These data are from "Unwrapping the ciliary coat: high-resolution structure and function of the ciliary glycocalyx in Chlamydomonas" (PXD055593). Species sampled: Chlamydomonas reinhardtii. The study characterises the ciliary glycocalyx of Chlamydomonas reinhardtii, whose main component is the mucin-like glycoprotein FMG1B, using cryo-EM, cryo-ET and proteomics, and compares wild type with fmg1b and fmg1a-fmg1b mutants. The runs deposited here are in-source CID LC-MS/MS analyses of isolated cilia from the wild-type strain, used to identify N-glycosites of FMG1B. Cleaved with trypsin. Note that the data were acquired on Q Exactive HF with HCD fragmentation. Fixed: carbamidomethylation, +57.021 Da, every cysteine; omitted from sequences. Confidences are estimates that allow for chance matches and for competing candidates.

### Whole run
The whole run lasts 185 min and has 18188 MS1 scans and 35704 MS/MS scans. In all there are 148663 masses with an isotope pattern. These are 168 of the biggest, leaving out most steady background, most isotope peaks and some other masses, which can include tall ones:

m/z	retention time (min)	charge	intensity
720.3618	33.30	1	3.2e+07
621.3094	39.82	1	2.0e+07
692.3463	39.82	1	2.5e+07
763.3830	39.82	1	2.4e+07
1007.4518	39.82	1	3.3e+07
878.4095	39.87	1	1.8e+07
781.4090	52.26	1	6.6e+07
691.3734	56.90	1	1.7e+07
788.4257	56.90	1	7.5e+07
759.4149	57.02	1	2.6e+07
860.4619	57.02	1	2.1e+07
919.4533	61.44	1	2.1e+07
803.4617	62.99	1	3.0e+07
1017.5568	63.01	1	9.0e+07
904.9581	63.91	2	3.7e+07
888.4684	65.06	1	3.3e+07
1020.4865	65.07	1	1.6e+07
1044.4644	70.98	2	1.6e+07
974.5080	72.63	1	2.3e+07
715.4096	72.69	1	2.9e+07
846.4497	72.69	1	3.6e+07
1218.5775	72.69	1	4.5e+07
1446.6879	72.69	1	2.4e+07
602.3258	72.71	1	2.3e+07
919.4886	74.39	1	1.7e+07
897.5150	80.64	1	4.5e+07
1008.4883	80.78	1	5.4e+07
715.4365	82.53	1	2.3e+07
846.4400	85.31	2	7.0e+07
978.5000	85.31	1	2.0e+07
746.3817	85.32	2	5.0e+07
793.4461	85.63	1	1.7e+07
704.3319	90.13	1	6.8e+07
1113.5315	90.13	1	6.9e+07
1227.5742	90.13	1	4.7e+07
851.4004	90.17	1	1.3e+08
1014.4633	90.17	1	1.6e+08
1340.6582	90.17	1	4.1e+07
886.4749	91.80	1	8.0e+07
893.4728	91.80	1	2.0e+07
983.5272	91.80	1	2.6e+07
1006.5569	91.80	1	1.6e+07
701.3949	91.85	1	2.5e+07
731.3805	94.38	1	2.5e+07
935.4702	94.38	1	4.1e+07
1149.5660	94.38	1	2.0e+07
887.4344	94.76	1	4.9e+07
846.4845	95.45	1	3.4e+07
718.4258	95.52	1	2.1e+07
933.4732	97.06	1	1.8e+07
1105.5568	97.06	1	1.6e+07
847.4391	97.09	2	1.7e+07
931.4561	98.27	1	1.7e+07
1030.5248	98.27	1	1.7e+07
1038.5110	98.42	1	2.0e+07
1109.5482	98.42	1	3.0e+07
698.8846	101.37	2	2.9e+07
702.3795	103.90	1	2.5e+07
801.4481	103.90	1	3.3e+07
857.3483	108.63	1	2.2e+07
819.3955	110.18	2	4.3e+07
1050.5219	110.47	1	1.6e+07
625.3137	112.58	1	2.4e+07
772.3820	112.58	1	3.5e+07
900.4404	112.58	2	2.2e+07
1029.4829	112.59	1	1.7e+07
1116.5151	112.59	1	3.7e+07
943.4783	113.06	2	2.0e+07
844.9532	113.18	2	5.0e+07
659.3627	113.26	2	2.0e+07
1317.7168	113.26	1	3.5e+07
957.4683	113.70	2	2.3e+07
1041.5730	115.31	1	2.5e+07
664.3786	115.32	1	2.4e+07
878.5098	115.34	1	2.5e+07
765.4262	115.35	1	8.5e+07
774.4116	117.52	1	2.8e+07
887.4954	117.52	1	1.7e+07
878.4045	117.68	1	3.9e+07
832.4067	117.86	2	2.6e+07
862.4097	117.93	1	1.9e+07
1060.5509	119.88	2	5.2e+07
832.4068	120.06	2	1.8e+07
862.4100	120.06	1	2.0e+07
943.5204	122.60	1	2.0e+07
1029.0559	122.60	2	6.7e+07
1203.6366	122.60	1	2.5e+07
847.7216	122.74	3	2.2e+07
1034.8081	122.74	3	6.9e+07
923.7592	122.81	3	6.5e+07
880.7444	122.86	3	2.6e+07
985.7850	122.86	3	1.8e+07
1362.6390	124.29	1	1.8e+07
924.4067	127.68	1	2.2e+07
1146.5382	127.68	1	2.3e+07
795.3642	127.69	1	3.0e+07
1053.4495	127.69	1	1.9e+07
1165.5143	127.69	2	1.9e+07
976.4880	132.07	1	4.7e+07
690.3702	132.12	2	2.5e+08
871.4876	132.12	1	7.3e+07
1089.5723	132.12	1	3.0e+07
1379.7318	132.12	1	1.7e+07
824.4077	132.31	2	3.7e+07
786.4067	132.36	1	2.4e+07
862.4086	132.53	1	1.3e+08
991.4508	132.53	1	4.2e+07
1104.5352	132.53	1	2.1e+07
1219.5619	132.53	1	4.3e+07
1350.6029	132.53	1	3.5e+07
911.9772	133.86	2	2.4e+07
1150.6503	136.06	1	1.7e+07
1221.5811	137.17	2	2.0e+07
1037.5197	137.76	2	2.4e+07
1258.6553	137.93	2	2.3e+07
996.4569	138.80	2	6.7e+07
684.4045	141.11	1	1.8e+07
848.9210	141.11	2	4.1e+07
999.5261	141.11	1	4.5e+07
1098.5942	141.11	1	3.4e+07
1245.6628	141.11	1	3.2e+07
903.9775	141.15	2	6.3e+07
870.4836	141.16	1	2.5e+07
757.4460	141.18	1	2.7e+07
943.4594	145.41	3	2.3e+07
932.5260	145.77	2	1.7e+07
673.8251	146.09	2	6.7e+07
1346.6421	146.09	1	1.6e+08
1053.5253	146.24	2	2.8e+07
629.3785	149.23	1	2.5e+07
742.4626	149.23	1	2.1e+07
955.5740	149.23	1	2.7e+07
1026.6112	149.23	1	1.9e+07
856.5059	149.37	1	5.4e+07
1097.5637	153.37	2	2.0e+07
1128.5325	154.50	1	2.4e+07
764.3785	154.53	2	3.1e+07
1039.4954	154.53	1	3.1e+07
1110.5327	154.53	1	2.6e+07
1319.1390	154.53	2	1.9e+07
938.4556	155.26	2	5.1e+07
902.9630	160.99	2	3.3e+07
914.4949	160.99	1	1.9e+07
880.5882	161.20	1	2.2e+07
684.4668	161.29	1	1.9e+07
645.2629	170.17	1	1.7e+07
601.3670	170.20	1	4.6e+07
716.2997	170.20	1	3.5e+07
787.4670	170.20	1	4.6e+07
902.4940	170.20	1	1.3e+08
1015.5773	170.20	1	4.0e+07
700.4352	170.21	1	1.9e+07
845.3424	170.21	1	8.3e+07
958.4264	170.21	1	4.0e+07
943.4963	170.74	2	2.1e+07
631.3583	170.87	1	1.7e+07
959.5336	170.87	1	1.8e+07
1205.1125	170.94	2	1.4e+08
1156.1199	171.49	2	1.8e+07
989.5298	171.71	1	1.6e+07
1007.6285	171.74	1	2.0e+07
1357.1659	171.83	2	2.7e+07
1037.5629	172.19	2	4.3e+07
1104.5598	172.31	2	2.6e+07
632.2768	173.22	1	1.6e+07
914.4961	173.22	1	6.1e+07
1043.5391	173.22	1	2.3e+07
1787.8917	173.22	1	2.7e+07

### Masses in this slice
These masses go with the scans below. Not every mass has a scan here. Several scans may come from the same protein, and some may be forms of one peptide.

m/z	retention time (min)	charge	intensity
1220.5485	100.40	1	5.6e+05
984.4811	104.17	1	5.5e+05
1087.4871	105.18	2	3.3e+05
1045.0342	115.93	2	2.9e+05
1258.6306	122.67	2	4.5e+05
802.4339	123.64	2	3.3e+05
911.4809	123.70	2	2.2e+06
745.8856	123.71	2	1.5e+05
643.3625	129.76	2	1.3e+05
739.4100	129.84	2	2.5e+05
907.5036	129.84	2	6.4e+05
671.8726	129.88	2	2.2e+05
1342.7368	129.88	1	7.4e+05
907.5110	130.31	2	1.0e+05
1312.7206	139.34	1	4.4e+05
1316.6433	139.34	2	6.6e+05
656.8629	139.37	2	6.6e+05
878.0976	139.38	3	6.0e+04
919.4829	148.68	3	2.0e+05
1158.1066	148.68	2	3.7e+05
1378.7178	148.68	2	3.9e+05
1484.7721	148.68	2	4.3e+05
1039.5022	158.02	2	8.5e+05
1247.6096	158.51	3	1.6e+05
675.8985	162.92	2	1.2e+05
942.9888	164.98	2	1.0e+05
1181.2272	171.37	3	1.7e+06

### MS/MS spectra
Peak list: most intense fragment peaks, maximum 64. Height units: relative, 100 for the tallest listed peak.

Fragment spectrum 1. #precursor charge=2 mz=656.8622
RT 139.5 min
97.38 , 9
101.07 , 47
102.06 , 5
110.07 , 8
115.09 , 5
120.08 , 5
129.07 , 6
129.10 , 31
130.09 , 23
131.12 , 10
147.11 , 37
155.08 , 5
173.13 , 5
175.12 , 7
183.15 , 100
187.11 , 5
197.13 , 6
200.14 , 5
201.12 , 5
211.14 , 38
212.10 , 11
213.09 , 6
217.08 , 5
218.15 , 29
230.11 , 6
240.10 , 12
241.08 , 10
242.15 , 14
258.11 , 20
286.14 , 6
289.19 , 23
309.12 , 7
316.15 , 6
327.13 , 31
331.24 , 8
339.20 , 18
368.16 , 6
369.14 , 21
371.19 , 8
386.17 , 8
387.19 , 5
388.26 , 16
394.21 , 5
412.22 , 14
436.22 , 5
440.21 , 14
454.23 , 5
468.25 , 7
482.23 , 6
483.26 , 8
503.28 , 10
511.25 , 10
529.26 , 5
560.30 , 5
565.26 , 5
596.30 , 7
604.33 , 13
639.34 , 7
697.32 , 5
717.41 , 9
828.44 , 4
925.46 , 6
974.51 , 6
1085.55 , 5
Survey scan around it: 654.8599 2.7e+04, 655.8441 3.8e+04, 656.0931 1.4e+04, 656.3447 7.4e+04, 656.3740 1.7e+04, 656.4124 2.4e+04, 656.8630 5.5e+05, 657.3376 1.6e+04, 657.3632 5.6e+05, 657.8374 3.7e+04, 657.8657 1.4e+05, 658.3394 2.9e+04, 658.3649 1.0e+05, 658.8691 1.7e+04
Best hit: PLQEQLTDVAAK
Confidence in the match: 99%
Protein: Calcium-transporting ATPase (CHLRE_02g145100v5, A0A2K3E3U6)
Explained peaks: imm(Q) = 101.07, imm(E) = 102.06, y1-H2O = 129.10, y1-NH3 = 130.09, y1 = 147.11, a2 = 183.15, y2-H2O = 200.14, y2-NH3 = 201.12, b2 = 211.14, internal-TD = 217.08, y2 = 218.15, internal-QE-CO = 230.11, internal-QE-H2O = 240.10, internal-LQ = 242.15, internal-QE = 258.11, internal-DVA = 286.14, y3 = 289.19, internal-TDV = 316.15, b3 = 339.20, internal-QEQ-H2O = 368.16, internal-LQE = 371.19, internal-QEQ = 386.17, internal-TDVA = 387.19, y4 = 388.26, b4 = 468.25, y5 = 503.28, b5 = 596.30, y6 = 604.33, y7 = 717.41, b8 = 925.46, y9 = 974.51, y10-NH3 = 1085.55

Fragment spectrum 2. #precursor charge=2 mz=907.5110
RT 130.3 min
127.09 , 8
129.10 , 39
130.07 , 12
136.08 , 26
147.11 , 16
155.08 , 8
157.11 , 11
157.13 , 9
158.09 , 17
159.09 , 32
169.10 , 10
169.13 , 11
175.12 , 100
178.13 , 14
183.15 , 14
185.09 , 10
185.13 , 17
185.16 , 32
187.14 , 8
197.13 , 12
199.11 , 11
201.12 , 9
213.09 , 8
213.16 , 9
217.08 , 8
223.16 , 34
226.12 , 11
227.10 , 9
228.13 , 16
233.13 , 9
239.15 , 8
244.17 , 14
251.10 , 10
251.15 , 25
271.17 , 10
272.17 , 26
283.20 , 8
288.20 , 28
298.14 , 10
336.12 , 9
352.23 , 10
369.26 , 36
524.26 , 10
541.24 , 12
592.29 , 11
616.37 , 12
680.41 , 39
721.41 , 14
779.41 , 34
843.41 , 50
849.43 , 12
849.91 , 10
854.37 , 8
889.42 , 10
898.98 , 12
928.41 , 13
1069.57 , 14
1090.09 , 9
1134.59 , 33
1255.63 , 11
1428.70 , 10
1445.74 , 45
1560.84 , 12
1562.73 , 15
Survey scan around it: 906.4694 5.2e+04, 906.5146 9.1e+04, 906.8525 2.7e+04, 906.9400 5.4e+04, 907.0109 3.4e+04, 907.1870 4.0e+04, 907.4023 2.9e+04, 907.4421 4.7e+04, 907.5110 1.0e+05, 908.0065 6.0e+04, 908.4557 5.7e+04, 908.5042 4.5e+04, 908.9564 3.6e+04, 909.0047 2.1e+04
Best hit: LVRPVDTSSNWLSALR
Confidence in the match: 90%
Protein: Calcium-transporting ATPase (CHLRE_02g145100v5, A0A2K3E3U6)
Explained peaks: y1-H2O = 157.11, y1-NH3 = 158.09, imm(W) = 159.09, y1 = 175.12, a2 = 185.16, b2 = 213.16, y2-NH3 = 271.17, y2 = 288.20, b3-NH3 = 352.23, b3 = 369.26, b6 = 680.41, y10 = 1134.59, b11 = 1255.63, y13-NH3 = 1428.70, y13 = 1445.74

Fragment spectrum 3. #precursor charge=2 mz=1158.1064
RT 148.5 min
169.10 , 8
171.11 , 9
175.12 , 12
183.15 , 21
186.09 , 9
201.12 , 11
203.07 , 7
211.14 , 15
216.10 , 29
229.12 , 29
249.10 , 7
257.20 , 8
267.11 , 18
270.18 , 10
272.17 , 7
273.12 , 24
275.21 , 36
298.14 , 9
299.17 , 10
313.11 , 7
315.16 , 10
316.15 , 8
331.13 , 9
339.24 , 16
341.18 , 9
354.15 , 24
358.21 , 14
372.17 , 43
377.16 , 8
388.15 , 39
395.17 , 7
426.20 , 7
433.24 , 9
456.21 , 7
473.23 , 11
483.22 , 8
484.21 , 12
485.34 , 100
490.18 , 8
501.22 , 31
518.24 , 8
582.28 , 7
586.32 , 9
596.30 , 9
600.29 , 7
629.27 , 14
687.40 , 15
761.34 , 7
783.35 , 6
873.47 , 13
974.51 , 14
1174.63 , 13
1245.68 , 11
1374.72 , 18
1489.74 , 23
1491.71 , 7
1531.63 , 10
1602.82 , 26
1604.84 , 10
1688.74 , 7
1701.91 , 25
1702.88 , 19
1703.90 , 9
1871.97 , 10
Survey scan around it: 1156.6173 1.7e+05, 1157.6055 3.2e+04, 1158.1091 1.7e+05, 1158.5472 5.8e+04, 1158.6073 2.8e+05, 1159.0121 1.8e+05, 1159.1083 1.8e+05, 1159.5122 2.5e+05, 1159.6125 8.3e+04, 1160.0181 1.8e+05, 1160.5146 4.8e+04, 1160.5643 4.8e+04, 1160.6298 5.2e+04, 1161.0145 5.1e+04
Best hit: IDSQGIVLDEASLTGESDPIKK
Confidence in the match: 70%
Not ruled out: IDSQGLVLDEASLTGESDPIKK, 30%
Protein: Calcium-transporting ATPase (CHLRE_02g145100v5, A0A2K3E3U6)
Explained peaks, assuming the first: internal-GI = 171.11, internal-PI-CO = 183.15, internal-QG = 186.09, a2 = 201.12, internal-DS = 203.07, internal-PI = 211.14, internal-SQ = 216.10, b2 = 229.12, y2-H2O = 257.20, internal-GIV = 270.18, internal-SQG = 273.12, y2 = 275.21, b3-H2O = 298.14, internal-QGI = 299.17, internal-DSQ-H2O = 313.11, b3 = 316.15, internal-DSQ = 331.13, internal-PIK = 339.24, internal-DSQG = 388.15, b4-H2O = 426.20, b5-H2O = 483.22, b5-NH3 = 484.21, y4 = 485.34, b6-H2O = 596.30, y6 = 687.40, y8 = 873.47, y9 = 974.51, y11 = 1174.63, y13 = 1374.72, y14 = 1489.74, y15 = 1602.82, y16 = 1701.91

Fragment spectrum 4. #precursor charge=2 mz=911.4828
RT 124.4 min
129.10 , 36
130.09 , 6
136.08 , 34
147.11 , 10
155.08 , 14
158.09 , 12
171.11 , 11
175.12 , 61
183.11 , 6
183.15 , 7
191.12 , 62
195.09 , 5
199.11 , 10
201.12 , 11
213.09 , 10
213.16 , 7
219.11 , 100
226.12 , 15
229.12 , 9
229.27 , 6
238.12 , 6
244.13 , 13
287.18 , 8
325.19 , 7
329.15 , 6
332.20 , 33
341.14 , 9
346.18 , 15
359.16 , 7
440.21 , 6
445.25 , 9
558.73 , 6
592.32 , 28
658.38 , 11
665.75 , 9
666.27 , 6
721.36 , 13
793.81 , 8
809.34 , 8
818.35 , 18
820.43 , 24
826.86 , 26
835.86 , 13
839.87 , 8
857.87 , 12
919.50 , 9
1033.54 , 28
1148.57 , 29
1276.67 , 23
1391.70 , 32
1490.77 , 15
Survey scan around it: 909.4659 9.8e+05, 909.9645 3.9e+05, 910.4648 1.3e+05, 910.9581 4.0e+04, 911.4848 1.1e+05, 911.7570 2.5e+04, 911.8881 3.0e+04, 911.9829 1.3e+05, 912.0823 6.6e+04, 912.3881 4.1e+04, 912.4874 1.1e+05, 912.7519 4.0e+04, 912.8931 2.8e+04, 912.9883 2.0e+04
Best hit: AFLVDKDNVVEFVGNR
Confidence in the match: 99%
Protein: Calcium-transporting ATPase (CHLRE_02g145100v5, A0A2K3E3U6)
Explained peaks: y1-NH3 = 158.09, y1 = 175.12, a2 = 191.12, internal-VE-CO = 201.12, internal-LV = 213.16, b2 = 219.11, internal-VE = 229.12, internal-DK = 244.13, y3-NH3 = 329.15, b3 = 332.20, y3 = 346.18, internal-DKD = 359.16, y4 = 445.25, y5 = 592.32, y6 = 721.36, y7 = 820.43, y8 = 919.50, y9 = 1033.54, y10 = 1148.57, y11 = 1276.67, y12 = 1391.70, y13 = 1490.77

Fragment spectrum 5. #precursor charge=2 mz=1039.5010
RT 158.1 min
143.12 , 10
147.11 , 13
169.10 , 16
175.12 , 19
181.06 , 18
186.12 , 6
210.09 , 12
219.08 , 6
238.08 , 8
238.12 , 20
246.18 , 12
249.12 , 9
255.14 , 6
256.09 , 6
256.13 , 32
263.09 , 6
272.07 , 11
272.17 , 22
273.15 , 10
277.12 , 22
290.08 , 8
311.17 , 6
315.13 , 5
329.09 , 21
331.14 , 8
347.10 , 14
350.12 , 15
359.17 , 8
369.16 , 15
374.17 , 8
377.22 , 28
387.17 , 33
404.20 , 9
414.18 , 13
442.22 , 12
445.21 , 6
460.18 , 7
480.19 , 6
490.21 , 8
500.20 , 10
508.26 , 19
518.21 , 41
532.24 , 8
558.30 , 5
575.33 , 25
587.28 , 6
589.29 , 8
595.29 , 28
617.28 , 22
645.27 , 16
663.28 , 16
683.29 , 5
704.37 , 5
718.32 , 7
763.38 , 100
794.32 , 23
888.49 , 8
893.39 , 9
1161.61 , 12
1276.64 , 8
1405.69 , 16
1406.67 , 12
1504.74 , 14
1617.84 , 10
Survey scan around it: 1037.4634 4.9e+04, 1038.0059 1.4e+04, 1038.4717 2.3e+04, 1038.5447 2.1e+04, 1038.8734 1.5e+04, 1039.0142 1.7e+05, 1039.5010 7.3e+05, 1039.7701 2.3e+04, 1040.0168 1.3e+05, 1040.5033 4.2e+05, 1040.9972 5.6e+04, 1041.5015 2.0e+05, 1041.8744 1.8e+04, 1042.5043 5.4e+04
Best hit: ECGILVEDCIALEGPVFR picked at isotope +1
Confidence in the match: 90%
Protein: Calcium-transporting ATPase (CHLRE_02g145100v5, A0A2K3E3U6)
Explained peaks: y1 = 175.12, b2-H2O = 272.07, b2 = 290.08, b3-H2O = 329.09, b3 = 347.10, b4 = 460.18, y5-NH3 = 558.30, y5 = 575.33, y6 = 704.37, y8 = 888.49, y10 = 1161.61, y11 = 1276.64, y12 = 1405.69, y13 = 1504.74, y14 = 1617.84

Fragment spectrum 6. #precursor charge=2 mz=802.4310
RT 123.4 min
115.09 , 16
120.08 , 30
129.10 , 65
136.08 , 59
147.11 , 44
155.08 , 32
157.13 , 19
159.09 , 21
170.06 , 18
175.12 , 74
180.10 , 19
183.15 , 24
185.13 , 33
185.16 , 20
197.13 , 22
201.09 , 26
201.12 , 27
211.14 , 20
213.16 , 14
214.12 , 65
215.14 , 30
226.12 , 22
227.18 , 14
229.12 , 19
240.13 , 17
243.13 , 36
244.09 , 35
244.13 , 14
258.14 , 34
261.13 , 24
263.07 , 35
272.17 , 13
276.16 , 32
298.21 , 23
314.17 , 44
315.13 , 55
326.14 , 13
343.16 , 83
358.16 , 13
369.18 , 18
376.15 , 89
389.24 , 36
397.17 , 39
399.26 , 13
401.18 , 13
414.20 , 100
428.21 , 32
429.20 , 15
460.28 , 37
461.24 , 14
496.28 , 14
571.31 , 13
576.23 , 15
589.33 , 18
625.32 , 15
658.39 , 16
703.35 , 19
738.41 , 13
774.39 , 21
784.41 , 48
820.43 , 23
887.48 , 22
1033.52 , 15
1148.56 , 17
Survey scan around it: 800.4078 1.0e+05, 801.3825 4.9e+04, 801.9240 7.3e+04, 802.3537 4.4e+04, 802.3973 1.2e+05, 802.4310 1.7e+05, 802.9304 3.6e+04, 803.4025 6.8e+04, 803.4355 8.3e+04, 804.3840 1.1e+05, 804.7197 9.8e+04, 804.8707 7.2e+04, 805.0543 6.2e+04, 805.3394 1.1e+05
Relative to scan 4, the neutral mass is about 218.10 Da lighter. The peaks in common include scan 4's y1, y7 and y10.
Best hit: LVDKDNVVEFVGNR
Confidence in the match: 60%
Protein: Calcium-transporting ATPase (CHLRE_02g145100v5, A0A2K3E3U6), if the peptide is right
Explained peaks: imm(F) = 120.08, y1 = 175.12, a2 = 185.16, b2 = 213.16, b5 = 571.31, y6-H2O = 703.35, b7 = 784.41, y7 = 820.43, y10 = 1148.56

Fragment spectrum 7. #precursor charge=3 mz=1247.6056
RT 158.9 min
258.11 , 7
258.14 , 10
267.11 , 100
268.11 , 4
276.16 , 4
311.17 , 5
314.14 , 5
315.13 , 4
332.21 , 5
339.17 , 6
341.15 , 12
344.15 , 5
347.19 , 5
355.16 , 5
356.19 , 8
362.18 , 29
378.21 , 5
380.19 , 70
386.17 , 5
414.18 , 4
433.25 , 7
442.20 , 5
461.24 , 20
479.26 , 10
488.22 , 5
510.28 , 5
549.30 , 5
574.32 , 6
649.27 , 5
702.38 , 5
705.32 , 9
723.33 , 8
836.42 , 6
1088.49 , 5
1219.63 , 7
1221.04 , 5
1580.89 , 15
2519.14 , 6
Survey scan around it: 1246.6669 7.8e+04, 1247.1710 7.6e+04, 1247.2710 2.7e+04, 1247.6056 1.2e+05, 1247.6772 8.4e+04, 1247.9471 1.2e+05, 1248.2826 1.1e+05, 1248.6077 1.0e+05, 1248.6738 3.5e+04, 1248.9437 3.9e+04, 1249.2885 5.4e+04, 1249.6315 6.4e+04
Best hit: EHLVEDLETGSSPNEFHAYTIALEQLN(deam)QINAEK
Confidence in the match: 45%
Not ruled out: EHLVEDLETGSSPN(deam)EFHAYTIALEQLNQINAEK, 20%; EHLVEDLETGSSPNEFHAYTIALEQLNQINAEK picked at isotope +1, 15%; EHLVEDLETGSSPNEFHAYTIALEQ(deam)LNQINAEK, 5%
Protein: Calcium-transporting ATPase (CHLRE_02g145100v5, A0A2K3E3U6)
Explained peaks, assuming the first: internal-EQ = 258.11, y2-H2O = 258.14, b2 = 267.11, y2 = 276.16, internal-NAE = 315.13, internal-PNE = 341.15, internal-VED = 344.15, y3 = 347.19, internal-QIN = 356.19, b3-H2O = 362.18, b3 = 380.19, internal-SSPN = 386.17, internal-EFH = 414.18, y4 = 461.24, b4 = 479.26, internal-PNEF = 488.22, y5 = 574.32, y6 = 702.38, b6-H2O = 705.32, b6 = 723.33, b7 = 836.42

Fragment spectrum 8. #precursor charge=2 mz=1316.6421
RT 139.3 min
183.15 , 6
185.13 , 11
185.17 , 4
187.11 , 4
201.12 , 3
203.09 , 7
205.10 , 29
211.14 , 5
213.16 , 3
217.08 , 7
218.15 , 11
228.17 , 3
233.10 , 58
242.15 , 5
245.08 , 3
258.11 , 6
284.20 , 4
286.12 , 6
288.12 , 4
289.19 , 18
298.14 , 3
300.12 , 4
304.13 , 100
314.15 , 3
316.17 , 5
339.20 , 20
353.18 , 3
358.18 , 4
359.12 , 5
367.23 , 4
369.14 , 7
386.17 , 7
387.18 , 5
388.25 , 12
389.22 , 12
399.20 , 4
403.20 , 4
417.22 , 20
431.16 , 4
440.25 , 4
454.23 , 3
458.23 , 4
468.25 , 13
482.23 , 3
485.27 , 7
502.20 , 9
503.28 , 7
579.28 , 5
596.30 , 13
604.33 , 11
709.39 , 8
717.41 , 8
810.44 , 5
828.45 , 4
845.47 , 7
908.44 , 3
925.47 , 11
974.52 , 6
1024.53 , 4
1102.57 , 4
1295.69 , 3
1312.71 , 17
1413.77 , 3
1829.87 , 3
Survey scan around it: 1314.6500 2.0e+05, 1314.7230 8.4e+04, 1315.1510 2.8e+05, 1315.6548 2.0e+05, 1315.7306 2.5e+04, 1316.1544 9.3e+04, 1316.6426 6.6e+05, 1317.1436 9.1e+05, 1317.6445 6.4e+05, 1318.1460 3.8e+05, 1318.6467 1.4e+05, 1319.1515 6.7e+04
Against scan 1, this peptide measures about 1319.56 Da heavier. The two peak together, so the shorter may have broken off the longer in the ion source. The peaks in common include that scan's y2, y3, y4, y5, y6, y7 and y9.
Best hit: TMALVSEAGDDETPLQEQLTDVAAK
Confidence in the match: 99%
Protein: Calcium-transporting ATPase (CHLRE_02g145100v5, A0A2K3E3U6)
Explained peaks: internal-PL-CO = 183.15, internal-AL = 185.13, internal-LV-CO = 185.17, internal-VS = 187.11, y2-NH3 = 201.12, internal-MA = 203.09, a2 = 205.10, internal-PL = 211.14, internal-LV = 213.16, internal-SE = 217.08, y2 = 218.15, b2 = 233.10, internal-LQ = 242.15, internal-DE = 245.08, internal-QE = 258.11, internal-ALV = 284.20, b3-H2O = 286.12, internal-SEA = 288.12, y3 = 289.19, b3 = 304.13, internal-MAL = 316.17, internal-PLQ = 339.20, internal-AGDD = 359.12, internal-QEQ = 386.17, internal-VSEA = 387.18, y4 = 388.25, a4 = 389.22, b4-H2O = 399.20, b4 = 417.22, internal-TPLQ = 440.25, internal-QLTD = 458.23, internal-PLQE = 468.25, y5-H2O = 485.27, y5 = 503.28, internal-PLQEQ = 596.30, y6 = 604.33, internal-PLQEQL = 709.39, y7 = 717.41, y8-NH3 = 828.45, y8 = 845.47, y9 = 974.52, y10 = 1102.57, y12-NH3 = 1295.69, y12 = 1312.71, y13 = 1413.77, y17 = 1829.87

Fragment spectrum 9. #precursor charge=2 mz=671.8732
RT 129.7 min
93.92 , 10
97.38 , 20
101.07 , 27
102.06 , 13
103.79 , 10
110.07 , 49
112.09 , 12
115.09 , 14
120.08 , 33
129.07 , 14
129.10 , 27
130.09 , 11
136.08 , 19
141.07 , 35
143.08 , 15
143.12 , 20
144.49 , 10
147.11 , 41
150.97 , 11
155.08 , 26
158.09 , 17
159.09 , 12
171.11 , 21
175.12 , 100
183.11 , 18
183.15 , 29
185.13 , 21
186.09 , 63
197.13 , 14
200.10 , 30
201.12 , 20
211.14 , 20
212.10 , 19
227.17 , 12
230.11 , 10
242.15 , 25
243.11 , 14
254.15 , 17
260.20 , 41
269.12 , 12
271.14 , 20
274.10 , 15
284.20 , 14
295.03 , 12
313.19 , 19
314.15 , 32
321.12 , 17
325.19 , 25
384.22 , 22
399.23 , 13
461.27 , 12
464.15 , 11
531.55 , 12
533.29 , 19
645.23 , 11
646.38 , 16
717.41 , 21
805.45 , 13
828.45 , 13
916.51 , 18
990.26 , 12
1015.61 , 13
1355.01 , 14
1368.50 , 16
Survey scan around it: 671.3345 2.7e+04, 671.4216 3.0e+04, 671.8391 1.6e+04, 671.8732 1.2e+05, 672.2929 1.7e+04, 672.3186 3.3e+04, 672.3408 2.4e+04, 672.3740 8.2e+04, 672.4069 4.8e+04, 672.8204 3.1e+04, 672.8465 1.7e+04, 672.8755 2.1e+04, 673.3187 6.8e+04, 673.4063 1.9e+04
Best hit: GGAAGIAQALGTDLK
Confidence in the match: 99%
Protein: Calcium-transporting ATPase (CHLRE_02g145100v5, A0A2K3E3U6)
Explained peaks: imm(Q) = 101.07, y1-H2O = 129.10, y1-NH3 = 130.09, y1 = 147.11, a3 = 158.09, b3 = 186.09, internal-GAA = 200.10, internal-AGI = 242.15, y2 = 260.20, internal-AQA = 271.14, internal-GTD = 274.10, internal-IAQ = 313.19, b5 = 314.15, internal-IAQA = 384.22, y5 = 533.29, y6 = 646.38, y7 = 717.41, y8-NH3 = 828.45, y9 = 916.51

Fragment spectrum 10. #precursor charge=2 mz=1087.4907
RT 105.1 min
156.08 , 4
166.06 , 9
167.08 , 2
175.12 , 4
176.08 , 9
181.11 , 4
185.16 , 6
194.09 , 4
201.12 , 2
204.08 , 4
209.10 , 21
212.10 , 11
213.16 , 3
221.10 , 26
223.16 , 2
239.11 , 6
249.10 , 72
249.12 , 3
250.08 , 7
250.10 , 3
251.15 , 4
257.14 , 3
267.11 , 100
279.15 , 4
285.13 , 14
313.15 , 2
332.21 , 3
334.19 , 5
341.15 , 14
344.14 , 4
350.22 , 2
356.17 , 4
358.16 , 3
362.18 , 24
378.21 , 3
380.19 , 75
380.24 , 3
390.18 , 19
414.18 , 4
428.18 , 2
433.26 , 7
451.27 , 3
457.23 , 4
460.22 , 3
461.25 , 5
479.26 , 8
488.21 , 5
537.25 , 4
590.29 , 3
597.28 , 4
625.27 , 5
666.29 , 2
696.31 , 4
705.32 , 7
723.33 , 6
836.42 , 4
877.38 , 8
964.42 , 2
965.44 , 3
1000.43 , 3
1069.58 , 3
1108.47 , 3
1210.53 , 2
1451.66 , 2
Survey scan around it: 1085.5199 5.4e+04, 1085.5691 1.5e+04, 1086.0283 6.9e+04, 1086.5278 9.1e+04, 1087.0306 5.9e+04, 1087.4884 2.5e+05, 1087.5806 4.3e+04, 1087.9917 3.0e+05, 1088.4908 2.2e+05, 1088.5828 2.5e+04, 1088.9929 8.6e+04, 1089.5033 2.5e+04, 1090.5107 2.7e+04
Best hit: EHLVEDLETGSSPNEFHAY
Confidence in the match: 99%
Protein: Calcium-transporting ATPase (CHLRE_02g145100v5, A0A2K3E3U6)
Explained peaks: internal-HA-CO = 181.11, internal-LV-CO = 185.16, internal-HA = 209.10, internal-PN = 212.10, internal-LV = 213.16, internal-HL-CO = 223.16, a2 = 239.11, b2-H2O = 249.10, internal-HL = 251.15, internal-FH-CO = 257.14, b2 = 267.11, internal-FH = 285.13, internal-PNE = 341.15, internal-VED = 344.14, internal-HLV = 350.22, internal-FHA = 356.17, b3-H2O = 362.18, b3 = 380.19, y3 = 390.18, internal-EFH = 414.18, internal-SPNE = 428.18, a4 = 451.27, internal-LVED = 457.23, b4-H2O = 461.25, b4 = 479.26, internal-PNEF = 488.21, y4 = 537.25, b5-H2O = 590.29, internal-PNEFH = 625.27, y5 = 666.29, internal-PNEFHA = 696.31, b6-H2O = 705.32, b6 = 723.33, b7 = 836.42, y7 = 877.38, y8 = 964.42, b8 = 965.44, y10 = 1108.47, y13 = 1451.66

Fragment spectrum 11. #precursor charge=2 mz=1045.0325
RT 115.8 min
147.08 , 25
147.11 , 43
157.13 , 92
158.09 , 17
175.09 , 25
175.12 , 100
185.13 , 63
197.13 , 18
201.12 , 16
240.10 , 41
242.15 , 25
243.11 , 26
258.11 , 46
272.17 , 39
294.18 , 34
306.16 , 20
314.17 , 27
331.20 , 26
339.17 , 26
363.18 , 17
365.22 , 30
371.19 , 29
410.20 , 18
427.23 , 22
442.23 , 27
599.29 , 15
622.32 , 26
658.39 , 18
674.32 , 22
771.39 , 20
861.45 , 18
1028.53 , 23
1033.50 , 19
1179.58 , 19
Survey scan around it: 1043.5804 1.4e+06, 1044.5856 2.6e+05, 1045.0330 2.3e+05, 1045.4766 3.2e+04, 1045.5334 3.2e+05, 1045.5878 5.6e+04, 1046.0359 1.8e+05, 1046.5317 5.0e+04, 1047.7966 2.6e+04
Best hit: ALEQLNQINAEKDQEAFK
Confidence in the match: 90%
Protein: Calcium-transporting ATPase (CHLRE_02g145100v5, A0A2K3E3U6)
Explained peaks: y1 = 147.11, a2 = 157.13, b2 = 185.13, y2 = 294.18, b3 = 314.17, y3 = 365.22, internal-LEQ = 371.19, internal-QINA = 427.23, b4 = 442.23, y5 = 622.32

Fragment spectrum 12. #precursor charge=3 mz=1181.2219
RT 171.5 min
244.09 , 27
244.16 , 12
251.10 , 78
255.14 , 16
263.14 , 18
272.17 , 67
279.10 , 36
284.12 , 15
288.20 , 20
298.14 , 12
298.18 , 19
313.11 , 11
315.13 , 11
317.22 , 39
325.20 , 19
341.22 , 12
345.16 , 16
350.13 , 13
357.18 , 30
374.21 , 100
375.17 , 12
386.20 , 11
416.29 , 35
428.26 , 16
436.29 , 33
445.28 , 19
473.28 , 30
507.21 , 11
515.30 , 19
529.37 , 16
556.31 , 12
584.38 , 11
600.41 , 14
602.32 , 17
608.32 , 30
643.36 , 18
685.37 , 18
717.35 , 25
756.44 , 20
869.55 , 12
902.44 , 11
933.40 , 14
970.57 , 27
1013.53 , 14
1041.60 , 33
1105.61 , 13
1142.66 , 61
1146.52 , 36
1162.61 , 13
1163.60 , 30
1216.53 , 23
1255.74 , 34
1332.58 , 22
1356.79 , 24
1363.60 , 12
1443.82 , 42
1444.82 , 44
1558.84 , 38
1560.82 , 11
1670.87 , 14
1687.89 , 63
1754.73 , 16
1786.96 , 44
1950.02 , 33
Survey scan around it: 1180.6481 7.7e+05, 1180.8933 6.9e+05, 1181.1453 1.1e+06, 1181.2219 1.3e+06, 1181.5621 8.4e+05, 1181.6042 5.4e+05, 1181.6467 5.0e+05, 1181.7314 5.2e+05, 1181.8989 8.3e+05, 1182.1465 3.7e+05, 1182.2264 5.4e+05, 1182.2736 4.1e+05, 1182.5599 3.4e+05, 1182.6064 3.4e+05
Best hit: DYAGSDPARPADFFEDADQVDN(deam)GLTCLAIVGIK
Confidence in the match: 75%
Not ruled out: DYAGSDPARPADFFEDADQVDNGLTCLAIVGIK picked at isotope +1, 10%
Protein: Calcium-transporting ATPase (CHLRE_02g145100v5, A0A2K3E3U6)
Explained peaks, assuming the first: a2 = 251.10, b2 = 279.10, y3 = 317.22, b3 = 350.13, y4 = 416.29, y5 = 529.37, y6 = 600.41, b9 = 933.40, b12 = 1216.53, b13 = 1363.60, b16 = 1754.73

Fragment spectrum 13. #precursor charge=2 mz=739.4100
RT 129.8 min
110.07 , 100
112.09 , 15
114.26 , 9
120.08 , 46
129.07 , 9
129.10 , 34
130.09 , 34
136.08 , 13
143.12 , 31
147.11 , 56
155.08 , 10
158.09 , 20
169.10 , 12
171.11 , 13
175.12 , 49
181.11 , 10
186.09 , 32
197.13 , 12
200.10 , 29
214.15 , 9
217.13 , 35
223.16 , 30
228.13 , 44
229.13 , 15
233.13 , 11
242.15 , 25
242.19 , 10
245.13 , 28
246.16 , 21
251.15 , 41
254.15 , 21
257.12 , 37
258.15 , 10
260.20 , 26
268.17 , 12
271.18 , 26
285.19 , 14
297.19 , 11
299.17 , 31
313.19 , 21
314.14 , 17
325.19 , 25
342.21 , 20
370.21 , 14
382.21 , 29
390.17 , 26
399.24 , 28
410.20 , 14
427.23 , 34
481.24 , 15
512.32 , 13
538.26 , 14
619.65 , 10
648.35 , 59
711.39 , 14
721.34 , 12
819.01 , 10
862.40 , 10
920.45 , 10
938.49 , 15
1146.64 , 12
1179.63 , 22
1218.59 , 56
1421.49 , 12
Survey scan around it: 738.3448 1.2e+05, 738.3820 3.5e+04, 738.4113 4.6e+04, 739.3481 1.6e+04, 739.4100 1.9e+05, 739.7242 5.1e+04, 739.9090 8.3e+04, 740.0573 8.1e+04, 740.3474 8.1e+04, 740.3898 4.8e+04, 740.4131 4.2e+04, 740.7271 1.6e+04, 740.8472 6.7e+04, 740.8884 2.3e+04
Best hit: LGGAAGIAQALGTDLK, carrying a sodium ion in place of a proton (+21.982 Da) at an undetermined site
Confidence in the match: 90%
Protein: Calcium-transporting ATPase (CHLRE_02g145100v5, A0A2K3E3U6)
Explained peaks: y1-H2O = 129.10, y1-NH3 = 130.09, a2 = 143.12, y1 = 147.11, b2 = 171.11, internal-GGA = 186.09, internal-GAA = 200.10, b3 = 228.13, internal-AGI = 242.15, internal-GGAA = 257.12, y2 = 260.20, a4 = 271.18, b4 = 299.17, internal-IAQ = 313.19, a5 = 342.21, b5 = 370.21, a6 = 399.24, b6 = 427.23, y9 = 938.49, y12 = 1179.63

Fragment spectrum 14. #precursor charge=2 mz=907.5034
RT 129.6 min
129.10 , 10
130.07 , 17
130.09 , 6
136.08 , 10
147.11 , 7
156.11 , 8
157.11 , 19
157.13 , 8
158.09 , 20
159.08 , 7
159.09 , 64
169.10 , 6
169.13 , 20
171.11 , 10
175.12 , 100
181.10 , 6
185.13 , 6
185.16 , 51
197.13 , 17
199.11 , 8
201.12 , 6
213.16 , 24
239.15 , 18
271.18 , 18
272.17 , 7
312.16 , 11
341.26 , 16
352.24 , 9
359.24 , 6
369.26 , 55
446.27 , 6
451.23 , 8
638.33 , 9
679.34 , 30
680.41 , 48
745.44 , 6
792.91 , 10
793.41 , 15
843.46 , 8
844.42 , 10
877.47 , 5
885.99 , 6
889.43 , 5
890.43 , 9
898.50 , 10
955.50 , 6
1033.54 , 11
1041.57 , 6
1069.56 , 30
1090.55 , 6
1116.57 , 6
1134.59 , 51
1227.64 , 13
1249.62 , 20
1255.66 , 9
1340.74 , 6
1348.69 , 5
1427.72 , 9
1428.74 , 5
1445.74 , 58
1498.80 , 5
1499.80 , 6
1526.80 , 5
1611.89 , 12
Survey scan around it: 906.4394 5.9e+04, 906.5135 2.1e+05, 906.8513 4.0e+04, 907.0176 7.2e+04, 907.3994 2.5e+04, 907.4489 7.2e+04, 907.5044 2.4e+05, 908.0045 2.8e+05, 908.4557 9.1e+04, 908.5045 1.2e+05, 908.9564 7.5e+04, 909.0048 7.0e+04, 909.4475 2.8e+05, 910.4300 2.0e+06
Same precursor as scan 2. Shared peaks include that scan's b2, b3, b6, y1, y10 and y13.
Best hit: LVRPVDTSSNWLSALR
Confidence in the match: 99%
Protein: Calcium-transporting ATPase (CHLRE_02g145100v5, A0A2K3E3U6)
Explained peaks: y1-H2O = 157.11, internal-AL-CO = 157.13, y1-NH3 = 158.09, internal-SA = 159.08, imm(W) = 159.09, internal-PV-CO = 169.13, y1 = 175.12, internal-AL = 185.13, a2 = 185.16, internal-PV = 197.13, internal-LS = 201.12, b2 = 213.16, y2-NH3 = 271.18, internal-PVD = 312.16, a3 = 341.26, b3-NH3 = 352.24, y3 = 359.24, b3 = 369.26, y4 = 446.27, b6 = 680.41, y6 = 745.44, y14-NH3++ = 792.91, y14-NH3++ 13C = 793.41, precursor-H2O++ = 898.50, y9 = 1033.54, a10 = 1041.57, b10 = 1069.56, y10-H2O = 1116.57, y10 = 1134.59, y11 = 1249.62, y12 = 1348.69, y13-H2O = 1427.72, y13 = 1445.74, a14 = 1498.80, a14 13C = 1499.80, b14 = 1526.80

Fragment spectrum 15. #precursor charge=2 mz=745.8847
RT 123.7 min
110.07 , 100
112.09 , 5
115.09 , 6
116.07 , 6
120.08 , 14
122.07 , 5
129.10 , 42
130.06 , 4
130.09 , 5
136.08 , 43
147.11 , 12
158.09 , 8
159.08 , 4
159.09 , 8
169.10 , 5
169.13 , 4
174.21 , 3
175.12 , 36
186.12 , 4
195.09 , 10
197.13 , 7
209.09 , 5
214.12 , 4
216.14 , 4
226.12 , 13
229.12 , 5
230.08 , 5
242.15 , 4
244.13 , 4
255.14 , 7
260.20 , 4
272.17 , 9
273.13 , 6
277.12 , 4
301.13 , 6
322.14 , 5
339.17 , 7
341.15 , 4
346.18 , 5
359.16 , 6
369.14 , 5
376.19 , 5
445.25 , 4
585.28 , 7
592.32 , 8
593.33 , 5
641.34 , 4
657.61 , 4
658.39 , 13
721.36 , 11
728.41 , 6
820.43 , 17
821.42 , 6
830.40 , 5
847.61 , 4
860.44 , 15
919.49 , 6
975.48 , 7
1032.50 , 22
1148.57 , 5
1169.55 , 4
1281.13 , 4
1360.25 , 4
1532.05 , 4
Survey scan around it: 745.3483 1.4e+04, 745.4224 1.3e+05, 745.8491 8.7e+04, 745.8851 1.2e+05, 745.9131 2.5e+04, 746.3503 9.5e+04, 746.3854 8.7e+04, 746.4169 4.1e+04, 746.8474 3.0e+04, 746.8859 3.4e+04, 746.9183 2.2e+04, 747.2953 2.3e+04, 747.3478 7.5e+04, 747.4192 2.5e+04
Relative to scan 4, the neutral mass is about 331.20 Da lighter. The two peak together, so the shorter may have broken off the longer in the ion source. Recurring here: that scan's y1, y3, y4, y5, y6, y7, y8 and y10.
Best hit: VDKDNVVEFVGNR
Confidence in the match: 99%
Protein: Calcium-transporting ATPase (CHLRE_02g145100v5, A0A2K3E3U6)
Explained peaks: imm(R-NH3) = 112.09, imm(F) = 120.08, y1-NH3 = 158.09, y1 = 175.12, y3 = 346.18, y4 = 445.25, y5 = 592.32, y6 = 721.36, y7 = 820.43, y8 = 919.49, y10 = 1148.57

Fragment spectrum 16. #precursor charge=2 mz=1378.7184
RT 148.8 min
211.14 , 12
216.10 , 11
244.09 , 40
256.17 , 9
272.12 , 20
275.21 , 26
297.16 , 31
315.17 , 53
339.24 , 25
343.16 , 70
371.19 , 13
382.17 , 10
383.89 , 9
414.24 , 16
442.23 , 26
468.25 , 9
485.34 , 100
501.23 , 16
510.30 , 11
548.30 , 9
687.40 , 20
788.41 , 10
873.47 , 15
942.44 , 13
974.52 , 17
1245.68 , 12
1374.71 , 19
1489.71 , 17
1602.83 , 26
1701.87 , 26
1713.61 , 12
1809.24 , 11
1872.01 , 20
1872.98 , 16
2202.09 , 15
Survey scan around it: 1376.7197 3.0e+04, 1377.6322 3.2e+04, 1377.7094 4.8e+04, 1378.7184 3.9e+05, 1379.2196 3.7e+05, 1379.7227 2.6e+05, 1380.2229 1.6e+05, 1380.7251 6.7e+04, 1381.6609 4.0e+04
Best hit: ADGVVIDSQGIVLDEASLTGESDPIKK
Confidence in the match: 99%
Protein: Calcium-transporting ATPase (CHLRE_02g145100v5, A0A2K3E3U6)
Explained peaks: internal-PI = 211.14, a3 = 216.10, b3 = 244.09, internal-GVV = 256.17, internal-DGV = 272.12, y2 = 275.21, a4 = 315.17, internal-PIK = 339.24, b4 = 343.16, internal-DGVV = 371.19, a5 = 414.24, b5 = 442.23, y4 = 485.34, y6 = 687.40, y8 = 873.47, b10 = 942.44, y9 = 974.52, y12 = 1245.68, y13 = 1374.71, y14 = 1489.71, y15 = 1602.83, y16 = 1701.87, y18 = 1872.01, y21 = 2202.09

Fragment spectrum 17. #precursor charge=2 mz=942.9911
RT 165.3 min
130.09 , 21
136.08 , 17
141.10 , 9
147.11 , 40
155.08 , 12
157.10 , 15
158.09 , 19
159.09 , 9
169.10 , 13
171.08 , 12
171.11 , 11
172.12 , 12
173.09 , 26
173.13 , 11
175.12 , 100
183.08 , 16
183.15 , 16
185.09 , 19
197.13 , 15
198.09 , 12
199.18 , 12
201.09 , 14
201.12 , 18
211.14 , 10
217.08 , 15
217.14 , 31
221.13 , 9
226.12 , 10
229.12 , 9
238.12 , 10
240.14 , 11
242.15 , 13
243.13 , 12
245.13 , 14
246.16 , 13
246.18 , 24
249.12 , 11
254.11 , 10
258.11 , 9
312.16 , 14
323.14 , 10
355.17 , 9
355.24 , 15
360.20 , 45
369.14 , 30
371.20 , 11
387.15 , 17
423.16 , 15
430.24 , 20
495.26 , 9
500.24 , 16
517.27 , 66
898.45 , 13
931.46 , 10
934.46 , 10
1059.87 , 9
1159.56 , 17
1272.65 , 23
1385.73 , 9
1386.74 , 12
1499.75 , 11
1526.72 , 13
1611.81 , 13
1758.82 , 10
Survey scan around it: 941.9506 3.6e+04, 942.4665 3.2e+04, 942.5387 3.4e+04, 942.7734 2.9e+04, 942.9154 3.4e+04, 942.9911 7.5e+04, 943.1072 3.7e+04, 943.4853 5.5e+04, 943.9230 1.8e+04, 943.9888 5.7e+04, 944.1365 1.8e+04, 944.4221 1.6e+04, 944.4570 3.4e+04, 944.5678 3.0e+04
Best hit: EAADIIILDDNFSSIVK and a sodium ion in place of a proton (+21.982 Da), position not fixed by the fragments
Confidence in the match: 90%
Protein: Calcium-transporting ATPase (CHLRE_02g145100v5, A0A2K3E3U6)
Explained peaks: y1-NH3 = 130.09, y1 = 147.11, a2 = 173.09, b2-H2O = 183.08, b2 = 201.09, y2 = 246.18, b3-H2O = 254.11, internal-AAD = 258.11, b4-H2O = 369.14, internal-AADI = 371.20, b4 = 387.15, b5 = 500.24, y8 = 931.46, precursor-NH3++ = 934.46, y10 = 1159.56, y11 = 1272.65, y12 = 1385.73, b14 = 1526.72

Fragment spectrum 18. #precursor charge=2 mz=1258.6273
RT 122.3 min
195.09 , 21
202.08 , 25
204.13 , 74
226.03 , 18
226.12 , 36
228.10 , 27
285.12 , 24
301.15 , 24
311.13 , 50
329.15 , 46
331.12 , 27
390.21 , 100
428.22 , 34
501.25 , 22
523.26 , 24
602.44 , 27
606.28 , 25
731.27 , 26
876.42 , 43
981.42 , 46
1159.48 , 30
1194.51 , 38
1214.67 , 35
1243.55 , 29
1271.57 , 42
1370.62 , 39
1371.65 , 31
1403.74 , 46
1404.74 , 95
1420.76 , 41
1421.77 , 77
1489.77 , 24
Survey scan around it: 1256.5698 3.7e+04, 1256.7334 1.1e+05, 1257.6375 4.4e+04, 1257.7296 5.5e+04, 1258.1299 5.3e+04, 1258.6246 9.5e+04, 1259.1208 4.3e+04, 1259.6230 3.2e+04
Best hit: SGTTVNEGSGHMLVVAVGVNSEWGK picked at isotope +1
Confidence in the match: 90%
Protein: Calcium-transporting ATPase (CHLRE_02g145100v5, A0A2K3E3U6)
Explained peaks: internal-GSG = 202.08, y2 = 204.13, b3-H2O = 228.10, b4-H2O = 329.15, internal-NSE = 331.12, y3 = 390.21, b5-H2O = 428.22, y4-H2O = 501.25, y5 = 606.28, y8 = 876.42, b13 = 1271.57, b14 = 1370.62

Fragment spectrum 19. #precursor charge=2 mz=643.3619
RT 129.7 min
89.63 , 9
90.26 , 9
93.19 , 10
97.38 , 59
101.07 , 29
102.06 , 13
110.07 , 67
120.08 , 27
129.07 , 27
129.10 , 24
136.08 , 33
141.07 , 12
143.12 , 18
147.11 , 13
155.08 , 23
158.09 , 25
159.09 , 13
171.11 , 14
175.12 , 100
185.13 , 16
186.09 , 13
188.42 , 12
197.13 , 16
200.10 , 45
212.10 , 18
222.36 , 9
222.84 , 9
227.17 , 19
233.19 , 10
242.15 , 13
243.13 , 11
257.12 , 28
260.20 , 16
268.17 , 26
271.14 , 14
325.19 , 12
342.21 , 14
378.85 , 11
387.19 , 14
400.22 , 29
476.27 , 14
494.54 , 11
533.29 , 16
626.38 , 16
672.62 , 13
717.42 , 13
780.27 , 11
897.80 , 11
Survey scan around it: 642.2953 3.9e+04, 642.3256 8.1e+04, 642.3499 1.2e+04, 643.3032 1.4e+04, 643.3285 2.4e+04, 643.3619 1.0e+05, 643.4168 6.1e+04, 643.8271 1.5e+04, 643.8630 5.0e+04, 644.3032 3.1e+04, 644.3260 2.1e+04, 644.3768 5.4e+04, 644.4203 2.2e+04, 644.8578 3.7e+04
Relative to scan 9, this peptide measures about 57.02 Da lighter. The peaks in common include scan 9's y1, y2, y5 and y7. Shifted by that mass: that scan's b3 to 129.07 (b2 here), b5 to 257.12 (b4 here).
Best hit: GAAGIAQALGTDLK
Confidence in the match: 99%
Protein: Calcium-transporting ATPase (CHLRE_02g145100v5, A0A2K3E3U6)
Explained peaks: a2 = 101.07, b2 = 129.07, y1-H2O = 129.10, y1 = 147.11, b3 = 200.10, internal-AGI = 242.15, b4 = 257.12, y2 = 260.20, y4 = 476.27, y5 = 533.29, y7 = 717.42

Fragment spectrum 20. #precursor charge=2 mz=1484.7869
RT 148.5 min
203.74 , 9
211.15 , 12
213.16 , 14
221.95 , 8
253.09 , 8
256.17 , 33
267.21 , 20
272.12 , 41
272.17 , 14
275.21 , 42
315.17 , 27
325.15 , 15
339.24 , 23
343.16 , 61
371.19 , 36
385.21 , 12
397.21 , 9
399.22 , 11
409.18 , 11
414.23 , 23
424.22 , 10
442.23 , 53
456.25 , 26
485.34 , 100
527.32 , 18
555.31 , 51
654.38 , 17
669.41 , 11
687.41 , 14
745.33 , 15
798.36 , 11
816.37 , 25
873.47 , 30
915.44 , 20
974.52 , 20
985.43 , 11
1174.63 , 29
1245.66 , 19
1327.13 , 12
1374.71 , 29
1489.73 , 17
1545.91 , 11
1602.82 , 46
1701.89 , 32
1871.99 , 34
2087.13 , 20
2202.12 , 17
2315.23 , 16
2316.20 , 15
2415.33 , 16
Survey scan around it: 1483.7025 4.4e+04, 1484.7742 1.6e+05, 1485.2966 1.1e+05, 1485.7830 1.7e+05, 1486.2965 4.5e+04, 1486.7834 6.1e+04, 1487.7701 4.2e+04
Compared with scan 16, this peptide measures about 212.14 Da heavier. The two peak together, so the shorter may have broken off the longer in the ion source. Shared peaks include scan 16's y9, y12, y13, y14, y15, y16, y18 and y21. Moved by the same mass: that scan's b5 to 654.38 (b7 here).
Best hit: VIADGVVIDSQGIVLDEASLTGESDPIKK
Confidence in the match: 99%
Protein: Calcium-transporting ATPase (CHLRE_02g145100v5, A0A2K3E3U6)
Explained peaks: internal-PI = 211.15, b2 = 213.16, internal-GVV = 256.17, internal-DGV = 272.12, y2 = 275.21, internal-PIK = 339.24, internal-ADGV = 343.16, internal-DGVV = 371.19, b4 = 399.22, b5 = 456.25, y4 = 485.34, a6 = 527.32, b6 = 555.31, b7 = 654.38, y6 = 687.41, y8 = 873.47, y9 = 974.52, y11 = 1174.63, y12 = 1245.66, y13 = 1374.71, y14 = 1489.73, y15 = 1602.82, y16 = 1701.89, y18 = 1871.99, y21 = 2202.12, y22 = 2315.23

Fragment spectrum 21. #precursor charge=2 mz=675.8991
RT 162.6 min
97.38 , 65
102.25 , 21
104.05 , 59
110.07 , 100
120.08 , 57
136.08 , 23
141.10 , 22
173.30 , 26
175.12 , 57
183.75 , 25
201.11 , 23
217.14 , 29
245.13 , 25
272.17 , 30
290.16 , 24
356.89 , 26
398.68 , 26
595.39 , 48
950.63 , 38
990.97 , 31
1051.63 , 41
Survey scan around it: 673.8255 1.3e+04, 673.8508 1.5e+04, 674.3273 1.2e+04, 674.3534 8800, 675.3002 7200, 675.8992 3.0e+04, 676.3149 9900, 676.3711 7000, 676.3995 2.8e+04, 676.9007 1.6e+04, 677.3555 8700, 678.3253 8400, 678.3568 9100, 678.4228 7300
Best hit: MPATELIPLLPR
Confidence in the match: 45%
Protein: Calcium-transporting ATPase (CHLRE_02g145100v5, A0A2K3E3U6), if the peptide is right
Explained peaks: imm(M) = 104.05, y1 = 175.12, a2 = 201.11, y2 = 272.17, y5 = 595.39, y9 = 1051.63

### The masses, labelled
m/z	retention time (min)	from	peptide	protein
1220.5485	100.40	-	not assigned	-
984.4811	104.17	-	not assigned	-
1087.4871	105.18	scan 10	EHLVEDLETGSSPNEFHAY	Calcium-transporting ATPase (A0A2K3E3U6)
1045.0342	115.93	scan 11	ALEQLNQINAEKDQEAFK	Calcium-transporting ATPase (A0A2K3E3U6)
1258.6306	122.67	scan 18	SGTTVNEGSGHMLVVAVGVNSEWGK picked at isotope +1	Calcium-transporting ATPase (A0A2K3E3U6)
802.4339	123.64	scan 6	LVDKDNVVEFVGNR (uncertain)	Calcium-transporting ATPase (A0A2K3E3U6), if the peptide is right
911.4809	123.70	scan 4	AFLVDKDNVVEFVGNR	Calcium-transporting ATPase (A0A2K3E3U6)
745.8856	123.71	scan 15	VDKDNVVEFVGNR	Calcium-transporting ATPase (A0A2K3E3U6)
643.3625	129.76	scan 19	GAAGIAQALGTDLK	Calcium-transporting ATPase (A0A2K3E3U6)
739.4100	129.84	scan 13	LGGAAGIAQALGTDLK plus a sodium ion in place of a proton (+21.982 Da), site not determined	Calcium-transporting ATPase (A0A2K3E3U6)
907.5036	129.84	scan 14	LVRPVDTSSNWLSALR	Calcium-transporting ATPase (A0A2K3E3U6)
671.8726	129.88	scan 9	GGAAGIAQALGTDLK	Calcium-transporting ATPase (A0A2K3E3U6)
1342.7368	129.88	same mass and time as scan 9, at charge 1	GGAAGIAQALGTDLK	Calcium-transporting ATPase (A0A2K3E3U6)
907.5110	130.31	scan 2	LVRPVDTSSNWLSALR	Calcium-transporting ATPase (A0A2K3E3U6)
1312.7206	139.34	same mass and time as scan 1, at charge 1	PLQEQLTDVAAK	Calcium-transporting ATPase (A0A2K3E3U6)
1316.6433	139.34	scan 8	TMALVSEAGDDETPLQEQLTDVAAK	Calcium-transporting ATPase (A0A2K3E3U6)
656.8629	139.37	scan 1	PLQEQLTDVAAK	Calcium-transporting ATPase (A0A2K3E3U6)
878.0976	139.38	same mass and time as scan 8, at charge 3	TMALVSEAGDDETPLQEQLTDVAAK	Calcium-transporting ATPase (A0A2K3E3U6)
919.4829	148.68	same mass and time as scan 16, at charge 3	ADGVVIDSQGIVLDEASLTGESDPIKK	Calcium-transporting ATPase (A0A2K3E3U6)
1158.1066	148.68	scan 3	IDSQGIVLDEASLTGESDPIKK (I or L uncertain)	Calcium-transporting ATPase (A0A2K3E3U6)
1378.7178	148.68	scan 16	ADGVVIDSQGIVLDEASLTGESDPIKK	Calcium-transporting ATPase (A0A2K3E3U6)
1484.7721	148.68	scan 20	VIADGVVIDSQGIVLDEASLTGESDPIKK	Calcium-transporting ATPase (A0A2K3E3U6)
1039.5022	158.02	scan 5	ECGILVEDCIALEGPVFR picked at isotope +1	Calcium-transporting ATPase (A0A2K3E3U6)
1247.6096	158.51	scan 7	EHLVEDLETGSSPNEFHAYTIALEQLN(deam)QINAEK (uncertain)	Calcium-transporting ATPase (A0A2K3E3U6)
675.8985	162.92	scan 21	MPATELIPLLPR (only a guess)	Calcium-transporting ATPase (A0A2K3E3U6), if the peptide is right
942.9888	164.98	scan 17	EAADIIILDDNFSSIVK + a sodium ion in place of a proton (+21.982 Da) (site open)	Calcium-transporting ATPase (A0A2K3E3U6)
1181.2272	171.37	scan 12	DYAGSDPARPADFFEDADQVDN(deam)GLTCLAIVGIK (uncertain)	Calcium-transporting ATPase (A0A2K3E3U6)

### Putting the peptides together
- Scans 1, 2, 3, 4, 5, 7, 8, 9, 10, 11, 12, 13, 14, 15, 16, 17, 18, 19 and 20: 18 peptides of Calcium-transporting ATPase (CHLRE_02g145100v5, A0A2K3E3U6). These scans cover residues 4-42, 44-59, 196-224, 234-283, 428-443, 552-584, 622-639, 710-726 and 1048-1063 of its 1184 residues. Scans 6 and 21 may belong here too.